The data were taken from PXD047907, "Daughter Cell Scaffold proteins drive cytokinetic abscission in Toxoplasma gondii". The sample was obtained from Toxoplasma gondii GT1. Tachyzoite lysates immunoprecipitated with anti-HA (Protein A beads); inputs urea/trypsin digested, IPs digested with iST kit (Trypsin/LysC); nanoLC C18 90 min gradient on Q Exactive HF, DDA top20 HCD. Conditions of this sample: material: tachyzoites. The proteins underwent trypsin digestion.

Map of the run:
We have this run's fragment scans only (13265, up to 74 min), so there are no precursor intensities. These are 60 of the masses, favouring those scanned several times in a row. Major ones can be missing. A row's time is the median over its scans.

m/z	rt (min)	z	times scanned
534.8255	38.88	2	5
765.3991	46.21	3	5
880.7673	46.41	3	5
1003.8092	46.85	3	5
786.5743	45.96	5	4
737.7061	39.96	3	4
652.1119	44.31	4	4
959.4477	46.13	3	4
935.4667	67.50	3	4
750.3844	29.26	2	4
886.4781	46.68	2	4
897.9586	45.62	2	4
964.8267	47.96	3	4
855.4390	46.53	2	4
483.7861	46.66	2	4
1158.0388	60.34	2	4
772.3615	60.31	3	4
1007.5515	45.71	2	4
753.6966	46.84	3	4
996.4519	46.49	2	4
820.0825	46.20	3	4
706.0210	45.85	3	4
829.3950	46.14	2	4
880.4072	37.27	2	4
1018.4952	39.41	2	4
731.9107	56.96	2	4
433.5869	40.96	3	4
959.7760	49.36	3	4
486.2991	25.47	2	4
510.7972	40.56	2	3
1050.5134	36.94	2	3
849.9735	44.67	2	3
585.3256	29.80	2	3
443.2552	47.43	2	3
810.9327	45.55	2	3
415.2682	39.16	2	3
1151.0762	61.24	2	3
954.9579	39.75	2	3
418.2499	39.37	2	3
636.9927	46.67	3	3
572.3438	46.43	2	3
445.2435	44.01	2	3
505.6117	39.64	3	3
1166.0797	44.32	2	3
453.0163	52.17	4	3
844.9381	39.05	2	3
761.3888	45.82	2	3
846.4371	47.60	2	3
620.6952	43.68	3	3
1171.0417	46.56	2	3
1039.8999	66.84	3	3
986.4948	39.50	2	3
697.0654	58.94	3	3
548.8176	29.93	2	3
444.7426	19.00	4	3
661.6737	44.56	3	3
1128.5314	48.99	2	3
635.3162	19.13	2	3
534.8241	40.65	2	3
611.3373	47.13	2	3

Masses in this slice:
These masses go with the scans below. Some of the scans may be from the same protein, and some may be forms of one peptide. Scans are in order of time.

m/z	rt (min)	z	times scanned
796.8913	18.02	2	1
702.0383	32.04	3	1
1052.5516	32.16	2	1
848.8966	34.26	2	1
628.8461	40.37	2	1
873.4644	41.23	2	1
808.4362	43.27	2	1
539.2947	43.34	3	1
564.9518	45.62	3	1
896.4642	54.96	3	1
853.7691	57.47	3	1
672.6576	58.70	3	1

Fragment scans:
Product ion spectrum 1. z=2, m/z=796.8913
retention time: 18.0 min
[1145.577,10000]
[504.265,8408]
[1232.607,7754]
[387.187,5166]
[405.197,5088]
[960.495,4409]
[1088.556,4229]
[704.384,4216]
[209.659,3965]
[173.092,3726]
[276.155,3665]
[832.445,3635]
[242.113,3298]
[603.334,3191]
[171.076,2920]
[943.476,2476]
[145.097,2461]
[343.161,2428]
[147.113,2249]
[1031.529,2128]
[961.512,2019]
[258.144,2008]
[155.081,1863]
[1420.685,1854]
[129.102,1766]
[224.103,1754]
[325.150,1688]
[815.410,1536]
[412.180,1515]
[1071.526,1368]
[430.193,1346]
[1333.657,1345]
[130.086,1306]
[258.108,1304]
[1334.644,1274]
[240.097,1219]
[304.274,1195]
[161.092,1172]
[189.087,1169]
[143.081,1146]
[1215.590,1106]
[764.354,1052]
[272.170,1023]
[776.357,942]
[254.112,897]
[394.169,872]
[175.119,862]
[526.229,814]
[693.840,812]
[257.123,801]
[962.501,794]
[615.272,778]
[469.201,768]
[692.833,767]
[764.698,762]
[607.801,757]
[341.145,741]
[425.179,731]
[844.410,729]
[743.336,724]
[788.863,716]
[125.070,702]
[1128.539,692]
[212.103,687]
First choice: ATSTSGGAQQTVVEEK [99%]
Protein: BolA family protein (TGGT1_230070, S7WBE0)
What each peak is: 129.102 is y1-H2O | 130.086 is y1-NH3 | 145.097 is a2 | 147.113 is y1 | 155.081 is b2-H2O | 161.092 is int(TS-CO) | 171.076 is int(TS-H2O) | 173.092 is b2 | 189.087 is int(TS) | 242.113 is b3-H2O | 257.123 is int(QQ) | 258.144 is y2-H2O | 276.155 is y2 | 343.161 is b4-H2O | 387.187 is y3-H2O | 405.197 is y3 | 430.193 is b5-H2O | 504.265 is y4 | 603.334 is y5 | 607.801 is y12-H2O++ | 615.272 is b8-H2O | 704.384 is y6 | 743.336 is b9-H2O | 815.410 is y7-NH3 | 832.445 is y7 | 943.476 is y8-NH3 | 960.495 is y8 | 1031.529 is y9 | 1088.556 is y10 | 1145.577 is y11 | 1215.590 is y12-NH3 | 1232.607 is y12 | 1333.657 is y13 | 1420.685 is y14

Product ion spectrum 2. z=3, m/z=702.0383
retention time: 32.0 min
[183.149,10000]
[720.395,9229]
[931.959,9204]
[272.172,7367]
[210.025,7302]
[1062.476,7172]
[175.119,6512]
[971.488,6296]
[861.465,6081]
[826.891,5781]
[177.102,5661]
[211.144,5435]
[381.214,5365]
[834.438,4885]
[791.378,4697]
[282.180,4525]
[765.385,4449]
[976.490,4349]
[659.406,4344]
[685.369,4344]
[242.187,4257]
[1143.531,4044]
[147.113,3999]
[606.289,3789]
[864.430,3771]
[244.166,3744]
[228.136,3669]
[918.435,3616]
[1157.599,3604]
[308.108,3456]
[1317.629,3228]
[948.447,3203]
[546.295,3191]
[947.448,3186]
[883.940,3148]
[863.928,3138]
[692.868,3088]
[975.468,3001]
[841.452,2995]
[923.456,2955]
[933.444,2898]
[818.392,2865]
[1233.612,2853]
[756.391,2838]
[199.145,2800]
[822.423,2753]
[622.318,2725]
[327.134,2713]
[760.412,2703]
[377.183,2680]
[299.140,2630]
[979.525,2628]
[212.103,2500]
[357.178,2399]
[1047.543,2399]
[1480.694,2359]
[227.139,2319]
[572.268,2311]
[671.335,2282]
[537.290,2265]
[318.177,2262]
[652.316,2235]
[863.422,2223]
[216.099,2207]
First choice: LKPLATYC(cam)SVHNPEISFK [99%]
Protein: Nucleoside-triphosphatase 2 (NTP1, Q27895)
What each peak is: 147.113 is y1 | 242.187 is b2 | 282.180 is int(PLA) | 381.214 is y3 | 546.295 is int(PLATY) | 720.395 is y6 | 791.378 is y13++ | 826.891 is y14++ | 834.438 is y7 | 923.456 is y16-NH3++ | 931.959 is y16++ | 971.488 is y8 | 1157.599 is y10 | 1317.629 is y11 | 1480.694 is y12

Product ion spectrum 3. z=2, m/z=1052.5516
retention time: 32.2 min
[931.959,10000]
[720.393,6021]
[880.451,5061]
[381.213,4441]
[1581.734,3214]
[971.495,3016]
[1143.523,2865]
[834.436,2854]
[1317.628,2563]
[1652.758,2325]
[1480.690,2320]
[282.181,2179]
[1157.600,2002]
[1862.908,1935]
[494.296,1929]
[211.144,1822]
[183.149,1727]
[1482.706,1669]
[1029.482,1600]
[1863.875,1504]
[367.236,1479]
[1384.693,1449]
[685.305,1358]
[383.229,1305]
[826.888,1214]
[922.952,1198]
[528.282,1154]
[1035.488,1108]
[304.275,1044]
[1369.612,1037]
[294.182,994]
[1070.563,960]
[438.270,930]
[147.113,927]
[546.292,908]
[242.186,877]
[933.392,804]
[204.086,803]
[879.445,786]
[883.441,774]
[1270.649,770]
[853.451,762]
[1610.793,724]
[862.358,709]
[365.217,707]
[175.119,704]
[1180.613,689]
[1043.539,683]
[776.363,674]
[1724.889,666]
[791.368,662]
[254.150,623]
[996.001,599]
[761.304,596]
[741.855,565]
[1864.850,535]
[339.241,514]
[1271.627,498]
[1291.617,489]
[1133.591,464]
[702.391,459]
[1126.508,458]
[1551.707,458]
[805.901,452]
The same neutral mass as scan 2, in a different charge state and at about the same time. Recurring here: scan 2's y7, y8, y10, y11, y12, y13++, y14++ and y16++.
First choice: LKPLATYC(cam)SVHNPEISFK [99%]
Protein: Nucleoside-triphosphatase 2 (NTP1, Q27895)
What each peak is: 147.113 is y1 | 183.149 is int(PL-CO) | 211.144 is int(PL) | 242.186 is b2 | 282.181 is int(PLA) | 294.182 is y2 | 339.241 is b3 | 381.213 is y3 | 383.229 is int(PLAT) | 494.296 is y4 | 546.292 is int(PLATY) | 702.391 is y6-H2O | 720.393 is y6 | 791.368 is y13++ | 805.901 is b14++ | 826.888 is y14++ | 834.436 is y7 | 853.451 is b15-H2O++ | 883.441 is y15++ | 922.952 is y16-H2O++ | 931.959 is y16++ | 971.495 is y8 | 996.001 is y17++ | 1043.539 is precursor-H2O++ | 1070.563 is y9 | 1133.591 is b10 | 1157.600 is y10 | 1270.649 is b11 | 1317.628 is y11 | 1384.693 is b12 | 1480.690 is y12 | 1581.734 is y13 | 1610.793 is b14 | 1652.758 is y14 | 1862.908 is y16

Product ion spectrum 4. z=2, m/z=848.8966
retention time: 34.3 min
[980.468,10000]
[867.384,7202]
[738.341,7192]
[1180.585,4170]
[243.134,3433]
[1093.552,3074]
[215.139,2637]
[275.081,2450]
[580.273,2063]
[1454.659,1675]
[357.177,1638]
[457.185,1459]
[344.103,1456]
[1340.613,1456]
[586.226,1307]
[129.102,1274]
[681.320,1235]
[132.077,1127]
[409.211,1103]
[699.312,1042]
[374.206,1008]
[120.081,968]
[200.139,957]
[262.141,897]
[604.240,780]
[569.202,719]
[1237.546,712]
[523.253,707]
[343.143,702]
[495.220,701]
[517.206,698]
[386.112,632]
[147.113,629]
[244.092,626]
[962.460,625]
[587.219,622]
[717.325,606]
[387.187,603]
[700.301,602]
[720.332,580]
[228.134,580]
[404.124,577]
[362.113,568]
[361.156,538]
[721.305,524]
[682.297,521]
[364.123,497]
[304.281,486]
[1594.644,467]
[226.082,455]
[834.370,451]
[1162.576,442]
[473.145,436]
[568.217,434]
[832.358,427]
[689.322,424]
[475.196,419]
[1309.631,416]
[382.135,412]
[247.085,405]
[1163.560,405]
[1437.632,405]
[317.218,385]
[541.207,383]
First choice: IENC(cam)SIIEGTGNFDK [99%]
Protein: Nucleoside-triphosphatase 2 (NTP1, Q27895)
What each peak is: 120.081 is imm(F) | 129.102 is y1-H2O | 147.113 is y1 | 215.139 is a2 | 226.082 is int(EN-H2O) | 243.134 is b2 | 244.092 is int(EN) | 247.085 is int(NC(cam)-CO) | 262.141 is y2 | 275.081 is int(NC(cam)) | 343.143 is int(C(cam)SI-H2O) | 344.103 is int(NC(cam)S-H2O) | 357.177 is b3 | 361.156 is int(C(cam)SI) | 362.113 is int(NC(cam)S) | 386.112 is int(ENC(cam)-H2O) | 404.124 is int(ENC(cam)) | 409.211 is y3 | 475.196 is int(NC(cam)SI) | 517.206 is b4 | 523.253 is y4 | 580.273 is y5 | 586.226 is b5-H2O | 587.219 is b5-NH3 | 604.240 is b5 | 681.320 is y6 | 699.312 is b6-H2O | 700.301 is b6-NH3 | 717.325 is b6 | 720.332 is y7-H2O | 738.341 is y7 | 867.384 is y8 | 962.460 is y9-H2O | 980.468 is y9 | 1093.552 is y10 | 1162.576 is y11-H2O | 1163.560 is y11-NH3 | 1180.585 is y11 | 1340.613 is y12 | 1437.632 is y13-NH3 | 1454.659 is y13

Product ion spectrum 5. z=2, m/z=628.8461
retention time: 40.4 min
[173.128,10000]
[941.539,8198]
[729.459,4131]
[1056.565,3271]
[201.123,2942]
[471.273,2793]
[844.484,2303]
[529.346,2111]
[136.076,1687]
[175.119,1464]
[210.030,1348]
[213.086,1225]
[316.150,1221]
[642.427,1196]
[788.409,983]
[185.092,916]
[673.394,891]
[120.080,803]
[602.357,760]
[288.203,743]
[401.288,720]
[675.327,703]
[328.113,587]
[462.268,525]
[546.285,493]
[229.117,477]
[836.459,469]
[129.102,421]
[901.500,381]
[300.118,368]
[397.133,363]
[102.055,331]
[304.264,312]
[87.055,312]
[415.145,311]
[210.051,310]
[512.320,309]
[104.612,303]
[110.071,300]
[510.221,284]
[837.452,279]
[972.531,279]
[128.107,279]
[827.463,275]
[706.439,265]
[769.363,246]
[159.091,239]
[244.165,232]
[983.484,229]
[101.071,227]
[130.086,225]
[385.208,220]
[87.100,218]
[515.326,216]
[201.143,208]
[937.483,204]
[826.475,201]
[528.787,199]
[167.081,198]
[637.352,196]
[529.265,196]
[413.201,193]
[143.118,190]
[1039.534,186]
First choice: SIDPDSIQLIR [99%]
Protein: Nucleoside-triphosphatase 2 (NTP1, Q27895)
What each peak is: 101.071 is imm(Q) | 173.128 is a2 | 175.119 is y1 | 185.092 is int(DP-CO) | 201.123 is b2 | 213.086 is int(DP) | 229.117 is int(ID) | 288.203 is y2 | 300.118 is int(PDS) | 316.150 is b3 | 328.113 is int(DPD) | 385.208 is a4 | 401.288 is y3 | 413.201 is b4 | 415.145 is int(DPDS) | 462.268 is y8-H2O++ | 471.273 is y8++ | 510.221 is b5-H2O | 512.320 is y4-NH3 | 528.787 is y9++ | 529.346 is y4 | 642.427 is y5 | 729.459 is y6 | 826.475 is y7-H2O | 827.463 is y7-NH3 | 844.484 is y7 | 941.539 is y8 | 1039.534 is y9-NH3 | 1056.565 is y9

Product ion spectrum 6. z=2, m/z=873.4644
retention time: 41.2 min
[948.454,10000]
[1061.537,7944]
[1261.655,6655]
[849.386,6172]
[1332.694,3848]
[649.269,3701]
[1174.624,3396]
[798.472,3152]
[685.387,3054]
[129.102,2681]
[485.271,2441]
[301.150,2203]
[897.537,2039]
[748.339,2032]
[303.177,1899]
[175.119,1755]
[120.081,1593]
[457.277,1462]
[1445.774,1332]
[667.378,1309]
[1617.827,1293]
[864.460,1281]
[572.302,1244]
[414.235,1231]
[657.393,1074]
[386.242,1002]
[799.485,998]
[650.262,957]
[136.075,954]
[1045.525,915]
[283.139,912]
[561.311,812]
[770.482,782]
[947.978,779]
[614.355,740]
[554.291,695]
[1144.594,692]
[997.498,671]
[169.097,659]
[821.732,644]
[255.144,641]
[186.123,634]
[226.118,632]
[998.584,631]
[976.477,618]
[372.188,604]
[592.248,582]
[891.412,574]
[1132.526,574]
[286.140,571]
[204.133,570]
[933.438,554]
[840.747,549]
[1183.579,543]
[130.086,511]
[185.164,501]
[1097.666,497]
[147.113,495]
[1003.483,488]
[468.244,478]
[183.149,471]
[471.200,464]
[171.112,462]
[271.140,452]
First choice: KGDLASLIVTVGC(cam)EQR [99%]
Protein: Phosphorylase family protein (TGGT1_310640, A0A125YRW3)
What each peak is: 169.097 is b2-NH3 | 175.119 is y1 | 186.123 is b2 | 283.139 is b3-H2O | 286.140 is int(GDL) | 301.150 is b3 | 303.177 is y2 | 386.242 is a4 | 414.235 is b4 | 457.277 is a5 | 468.244 is b5-NH3 | 485.271 is b5 | 554.291 is b6-H2O | 572.302 is b6 | 592.248 is y4 | 649.269 is y5 | 657.393 is a7 | 667.378 is b7-H2O | 685.387 is b7 | 748.339 is y6 | 798.472 is b8 | 849.386 is y7 | 864.460 is precursor-H2O++ | 897.537 is b9 | 948.454 is y8 | 998.584 is b10 | 1061.537 is y9 | 1174.624 is y10 | 1261.655 is y11 | 1332.694 is y12 | 1445.774 is y13 | 1617.827 is y15

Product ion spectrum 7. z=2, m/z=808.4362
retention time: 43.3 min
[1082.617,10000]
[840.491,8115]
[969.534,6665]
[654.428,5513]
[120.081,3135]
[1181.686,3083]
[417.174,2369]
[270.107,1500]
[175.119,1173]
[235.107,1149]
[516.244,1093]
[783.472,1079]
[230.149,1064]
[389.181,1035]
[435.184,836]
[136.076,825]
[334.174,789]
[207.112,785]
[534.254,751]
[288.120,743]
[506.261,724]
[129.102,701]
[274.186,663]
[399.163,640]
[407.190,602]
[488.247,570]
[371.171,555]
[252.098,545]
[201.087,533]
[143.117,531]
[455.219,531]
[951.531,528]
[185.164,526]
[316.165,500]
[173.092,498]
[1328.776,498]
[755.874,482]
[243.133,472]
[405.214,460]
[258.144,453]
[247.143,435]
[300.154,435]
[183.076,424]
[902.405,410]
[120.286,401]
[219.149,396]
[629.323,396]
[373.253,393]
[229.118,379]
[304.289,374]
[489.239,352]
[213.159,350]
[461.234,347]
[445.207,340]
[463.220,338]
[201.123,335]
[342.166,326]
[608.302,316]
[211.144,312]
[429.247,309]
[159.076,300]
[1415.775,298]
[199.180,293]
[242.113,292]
First choice: EASFVLEGEPLAVVR [99%]
Protein: Phosphorylase family protein (TGGT1_310640, A0A125YRW3)
What each peak is: 120.081 is imm(F) | 159.076 is int(AS) | 173.092 is a2 | 175.119 is y1 | 183.076 is b2-H2O | 185.164 is int(VL-CO) | 201.087 is b2 | 207.112 is int(SF-CO) | 211.144 is int(PL) | 213.159 is int(VL) | 219.149 is int(FV-CO) | 235.107 is int(SF) | 243.133 is int(LE) | 247.143 is int(FV) | 270.107 is b3-H2O | 274.186 is y2 | 288.120 is b3 | 300.154 is int(LEG) | 316.165 is int(SFV-H2O) | 334.174 is int(SFV) | 373.253 is y3 | 405.214 is int(ASFV) | 407.190 is a4 | 417.174 is b4-H2O | 435.184 is b4 | 506.261 is a5 | 516.244 is b5-H2O | 534.254 is b5 | 629.323 is b6-H2O | 654.428 is y6 | 783.472 is y7 | 840.491 is y8 | 951.531 is y9-H2O | 969.534 is y9 | 1082.617 is y10 | 1181.686 is y11 | 1415.775 is y13

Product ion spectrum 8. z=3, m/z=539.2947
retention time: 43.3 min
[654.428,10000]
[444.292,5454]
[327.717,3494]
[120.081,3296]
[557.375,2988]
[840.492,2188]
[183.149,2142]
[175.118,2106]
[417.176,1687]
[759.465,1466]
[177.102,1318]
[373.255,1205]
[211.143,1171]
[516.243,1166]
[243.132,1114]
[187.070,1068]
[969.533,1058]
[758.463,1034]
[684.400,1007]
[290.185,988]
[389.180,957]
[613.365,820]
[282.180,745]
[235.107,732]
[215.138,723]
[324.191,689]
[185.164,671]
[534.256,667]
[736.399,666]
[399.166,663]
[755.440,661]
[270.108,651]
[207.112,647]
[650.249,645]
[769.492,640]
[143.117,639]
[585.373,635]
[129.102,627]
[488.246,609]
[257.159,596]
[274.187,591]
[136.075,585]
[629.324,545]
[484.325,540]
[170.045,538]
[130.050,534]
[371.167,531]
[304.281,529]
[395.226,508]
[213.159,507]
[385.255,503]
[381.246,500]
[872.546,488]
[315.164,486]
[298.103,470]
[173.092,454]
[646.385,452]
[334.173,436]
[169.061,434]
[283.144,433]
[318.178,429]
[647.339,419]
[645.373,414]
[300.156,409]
Same neutral mass as scan 7, in a different charge state and at about the same time. Shared peaks include scan 7's b5, y1, y2, y3, y6, y8 and y9.
First choice: EASFVLEGEPLAVVR [99%]
Protein: Phosphorylase family protein (TGGT1_310640, A0A125YRW3)
What each peak is: 120.081 is imm(F) | 169.061 is int(EG-H2O) | 173.092 is a2 | 175.118 is y1 | 183.149 is int(PL-CO) | 185.164 is int(VL-CO) | 187.070 is int(EG) | 207.112 is int(SF-CO) | 211.143 is int(PL) | 213.159 is int(VL) | 215.138 is int(LE-CO) | 235.107 is int(SF) | 243.132 is int(LE) | 257.159 is y2-NH3 | 270.108 is b3-H2O | 274.187 is y2 | 282.180 is int(PLA) | 300.156 is int(LEG) | 327.717 is y6++ | 334.173 is int(SFV) | 373.255 is y3 | 381.246 is int(PLAV) | 417.176 is b4-H2O | 444.292 is y4 | 516.243 is b5-H2O | 534.256 is b5 | 557.375 is y5 | 629.324 is b6-H2O | 647.339 is b6 | 654.428 is y6 | 840.492 is y8 | 969.533 is y9

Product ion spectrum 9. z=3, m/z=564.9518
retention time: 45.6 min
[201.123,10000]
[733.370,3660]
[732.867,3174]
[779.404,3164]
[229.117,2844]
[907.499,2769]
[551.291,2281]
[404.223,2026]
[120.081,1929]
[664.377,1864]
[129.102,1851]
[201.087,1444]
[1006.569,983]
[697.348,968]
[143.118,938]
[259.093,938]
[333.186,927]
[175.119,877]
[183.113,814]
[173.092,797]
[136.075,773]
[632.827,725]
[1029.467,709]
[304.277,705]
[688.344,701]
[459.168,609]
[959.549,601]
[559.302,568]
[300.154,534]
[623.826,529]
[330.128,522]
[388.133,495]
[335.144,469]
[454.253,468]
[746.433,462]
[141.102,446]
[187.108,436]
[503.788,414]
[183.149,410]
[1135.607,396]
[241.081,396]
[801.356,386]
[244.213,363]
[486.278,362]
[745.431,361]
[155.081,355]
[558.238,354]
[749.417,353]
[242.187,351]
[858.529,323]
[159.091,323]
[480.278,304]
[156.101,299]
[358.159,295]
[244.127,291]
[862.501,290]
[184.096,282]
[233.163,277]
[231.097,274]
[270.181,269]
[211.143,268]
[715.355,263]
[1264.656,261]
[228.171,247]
First choice: DLAEEEVKDLFASAR [99%]
Protein: Diadenosine tetraphosphatase family protein (TGGT1_320120, A0A125YWX1)
What each peak is: 120.081 is imm(F) | 173.092 is int(AE-CO) | 175.119 is y1 | 201.087 is int(AE) | 201.123 is a2 | 228.171 is int(VK) | 229.117 is b2 | 231.097 is int(EE-CO) | 241.081 is int(EE-H2O) | 244.127 is int(KD) | 259.093 is int(EE) | 300.154 is b3 | 330.128 is int(AEE) | 333.186 is y3 | 358.159 is int(EEV) | 388.133 is int(EEE) | 404.223 is y4 | 454.253 is y8++ | 459.168 is int(AEEE) | 503.788 is y9++ | 551.291 is y5 | 558.238 is b5 | 559.302 is y10-H2O++ | 623.826 is y11-H2O++ | 632.827 is y11++ | 664.377 is y6 | 688.344 is y12-H2O++ | 697.348 is y12++ | 732.867 is y13++ | 733.370 is y13++ isotope | 779.404 is y7 | 907.499 is y8 | 1006.569 is y9 | 1029.467 is b9 | 1135.607 is y10 | 1264.656 is y11

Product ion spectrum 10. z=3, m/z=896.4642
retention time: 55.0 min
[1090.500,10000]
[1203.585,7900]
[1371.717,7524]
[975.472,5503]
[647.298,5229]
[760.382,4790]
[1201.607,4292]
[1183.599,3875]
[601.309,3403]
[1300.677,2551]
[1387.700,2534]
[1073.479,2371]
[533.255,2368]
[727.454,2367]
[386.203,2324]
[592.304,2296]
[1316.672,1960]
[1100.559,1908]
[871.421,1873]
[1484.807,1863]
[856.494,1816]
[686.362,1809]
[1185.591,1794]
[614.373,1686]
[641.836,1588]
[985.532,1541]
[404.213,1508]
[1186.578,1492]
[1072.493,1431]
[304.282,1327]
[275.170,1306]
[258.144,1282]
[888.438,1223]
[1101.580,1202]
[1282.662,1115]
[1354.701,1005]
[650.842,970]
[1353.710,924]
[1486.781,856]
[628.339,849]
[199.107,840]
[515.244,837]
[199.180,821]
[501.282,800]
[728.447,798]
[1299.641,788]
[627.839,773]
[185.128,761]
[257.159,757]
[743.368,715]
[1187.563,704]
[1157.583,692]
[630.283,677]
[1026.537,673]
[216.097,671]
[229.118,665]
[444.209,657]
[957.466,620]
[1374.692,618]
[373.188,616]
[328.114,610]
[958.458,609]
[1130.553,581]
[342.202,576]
First choice: KLMQLLEEDTVAILDSQLNEEQK [99%]
Protein: Nucleoside-triphosphatase 2 (NTP1, Q27895)
What each peak is: 185.128 is int(AI) | 216.097 is int(SQ) | 229.118 is int(LD) | 257.159 is y2-H2O | 258.144 is y2-NH3 | 275.170 is y2 | 342.202 is int(ILD) | 373.188 is int(LMQ) | 386.203 is y3-H2O | 404.213 is y3 | 444.209 is int(LDSQ) | 501.282 is b4 | 515.244 is y4-H2O | 533.255 is y4 | 592.304 is b10-H2O++ | 601.309 is b10++ | 614.373 is b5 | 641.836 is b11-H2O++ | 647.298 is y5 | 650.842 is b11++ | 686.362 is b12++ | 727.454 is b6 | 760.382 is y6 | 856.494 is b7 | 871.421 is y7-NH3 | 888.438 is y7 | 957.466 is y8-H2O | 958.458 is y8-NH3 | 975.472 is y8 | 985.532 is b8 | 1072.493 is y9-H2O | 1073.479 is y9-NH3 | 1090.500 is y9 | 1100.559 is b9 | 1183.599 is b10-H2O | 1201.607 is b10 | 1203.585 is y10 | 1282.662 is b11-H2O | 1299.641 is y11-NH3 | 1300.677 is b11 | 1316.672 is y11 | 1353.710 is b12-H2O | 1354.701 is b12-NH3 | 1371.717 is b12 | 1387.700 is y12 | 1484.807 is b13 | 1486.781 is y13

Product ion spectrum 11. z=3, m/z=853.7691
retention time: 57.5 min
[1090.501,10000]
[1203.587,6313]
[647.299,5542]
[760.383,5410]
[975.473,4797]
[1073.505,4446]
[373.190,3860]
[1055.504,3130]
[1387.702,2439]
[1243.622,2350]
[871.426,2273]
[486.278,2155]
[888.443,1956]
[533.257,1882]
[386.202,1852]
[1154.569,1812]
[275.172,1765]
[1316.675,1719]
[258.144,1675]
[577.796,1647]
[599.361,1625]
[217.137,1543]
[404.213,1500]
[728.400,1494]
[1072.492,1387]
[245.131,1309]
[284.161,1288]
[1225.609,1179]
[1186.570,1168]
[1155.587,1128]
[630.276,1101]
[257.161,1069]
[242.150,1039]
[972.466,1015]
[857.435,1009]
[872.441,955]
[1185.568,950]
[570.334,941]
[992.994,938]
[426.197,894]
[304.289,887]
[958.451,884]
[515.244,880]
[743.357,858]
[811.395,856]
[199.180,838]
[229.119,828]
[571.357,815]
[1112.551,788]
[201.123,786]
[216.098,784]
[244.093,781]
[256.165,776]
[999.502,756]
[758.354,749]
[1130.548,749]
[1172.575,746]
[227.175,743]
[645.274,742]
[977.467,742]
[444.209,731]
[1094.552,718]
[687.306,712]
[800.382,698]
Relative to scan 10, this peptide measures about 128.09 Da lighter. The peaks in common include scan 10's y5, y6, y7, y8, y9, y10, y11 and y12. Moved by the same mass: that scan's b4 to 373.190 (b3 here), b5 to 486.278 (b4 here), b6 to 599.361 (b5 here), b7 to 728.400 (b6 here), b8 to 857.435 (b7 here).
First choice: LMQLLEEDTVAILDSQLNEEQK [99%]
Protein: Nucleoside-triphosphatase 2 (NTP1, Q27895)
What each peak is: 199.180 is int(LL-CO) | 201.123 is int(TV) | 216.098 is int(SQ) | 217.137 is a2 | 227.175 is int(LL) | 229.119 is int(LD) | 242.150 is int(QL) | 244.093 is int(NE) | 245.131 is b2 | 257.161 is y2-H2O | 258.144 is y2-NH3 | 275.172 is y2 | 373.190 is b3 | 386.202 is y3-H2O | 404.213 is y3 | 444.209 is int(LDSQ) | 486.278 is b4 | 515.244 is y4-H2O | 533.257 is y4 | 599.361 is b5 | 630.276 is y5-NH3 | 647.299 is y5 | 728.400 is b6 | 743.357 is y6-NH3 | 760.383 is y6 | 857.435 is b7 | 871.426 is y7-NH3 | 888.443 is y7 | 958.451 is y8-NH3 | 972.466 is b8 | 975.473 is y8 | 1055.504 is b9-H2O | 1072.492 is y9-H2O | 1073.505 is b9 | 1090.501 is y9 | 1154.569 is b10-H2O | 1172.575 is b10 | 1185.568 is y10-H2O | 1186.570 is y10-NH3 | 1203.587 is y10 | 1225.609 is b11-H2O | 1243.622 is b11 | 1316.675 is y11 | 1387.702 is y12

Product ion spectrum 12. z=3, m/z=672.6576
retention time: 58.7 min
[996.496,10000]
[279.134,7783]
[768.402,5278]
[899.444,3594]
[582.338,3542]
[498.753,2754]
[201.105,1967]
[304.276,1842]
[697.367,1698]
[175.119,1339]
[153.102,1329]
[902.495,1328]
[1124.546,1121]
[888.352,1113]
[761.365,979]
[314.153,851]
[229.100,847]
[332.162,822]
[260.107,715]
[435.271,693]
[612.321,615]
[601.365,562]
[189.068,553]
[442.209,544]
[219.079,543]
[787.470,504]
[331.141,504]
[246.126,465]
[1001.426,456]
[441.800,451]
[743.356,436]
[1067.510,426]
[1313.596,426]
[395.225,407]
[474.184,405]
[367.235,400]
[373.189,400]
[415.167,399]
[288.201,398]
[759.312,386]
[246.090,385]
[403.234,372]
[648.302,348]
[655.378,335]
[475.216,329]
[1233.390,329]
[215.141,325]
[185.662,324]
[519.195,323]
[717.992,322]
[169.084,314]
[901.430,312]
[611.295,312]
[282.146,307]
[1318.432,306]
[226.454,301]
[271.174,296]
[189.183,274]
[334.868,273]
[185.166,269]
First choice: MSIVC(cam)IGMGAPMADFFIR [99%]
Protein: Phosphorylase family protein (TGGT1_310640, A0A125YRW3)
What each peak is: 175.119 is y1 | 189.068 is int(GM) | 201.105 is int(PM-CO) | 219.079 is b2 | 229.100 is int(PM) | 246.090 is int(GMG) | 260.107 is int(VC(cam)) | 271.174 is y2-NH3 | 288.201 is y2 | 314.153 is b3-H2O | 331.141 is int(C(cam)IG) | 332.162 is b3 | 373.189 is int(IVC(cam)) | 435.271 is y3 | 498.753 is y8++ | 582.338 is y4 | 648.302 is y12-NH3++ | 697.367 is y5 | 743.356 is b7-H2O | 761.365 is b7 | 768.402 is y6 | 899.444 is y7 | 996.496 is y8 | 1124.546 is y10

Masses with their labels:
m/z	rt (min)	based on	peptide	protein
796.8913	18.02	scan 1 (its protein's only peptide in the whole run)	ATSTSGGAQQTVVEEK	BolA family protein (S7WBE0) (rests on one peptide)
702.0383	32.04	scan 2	LKPLATYC(cam)SVHNPEISFK	NTP1
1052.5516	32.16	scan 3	LKPLATYC(cam)SVHNPEISFK	NTP1
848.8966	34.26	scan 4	IENC(cam)SIIEGTGNFDK	NTP1
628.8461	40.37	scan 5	SIDPDSIQLIR	NTP1
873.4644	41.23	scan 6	KGDLASLIVTVGC(cam)EQR	Phosphorylase family protein (A0A125YRW3)
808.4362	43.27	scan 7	EASFVLEGEPLAVVR	Phosphorylase family protein (A0A125YRW3)
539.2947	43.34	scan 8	EASFVLEGEPLAVVR	Phosphorylase family protein (A0A125YRW3)
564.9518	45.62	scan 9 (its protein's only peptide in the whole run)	DLAEEEVKDLFASAR	Diadenosine tetraphosphatase family protein (A0A125YWX1) (rests on one peptide)
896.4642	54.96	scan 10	KLMQLLEEDTVAILDSQLNEEQK	NTP1
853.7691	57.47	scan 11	LMQLLEEDTVAILDSQLNEEQK	NTP1
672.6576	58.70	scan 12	MSIVC(cam)IGMGAPMADFFIR	Phosphorylase family protein (A0A125YRW3)

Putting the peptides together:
- Scans 2, 3, 4, 5, 10 and 11: 5 peptides of Nucleoside-triphosphatase 2 (NTP1, Q27895). These scans cover residues 94-104, 151-173, 389-406 and 430-444 of its 628 residues.
- Scans 6, 7, 8 and 12: 3 peptides of Phosphorylase family protein (TGGT1_310640, A0A125YRW3). These scans cover residues 24-39 and 74-106 of its 303 residues.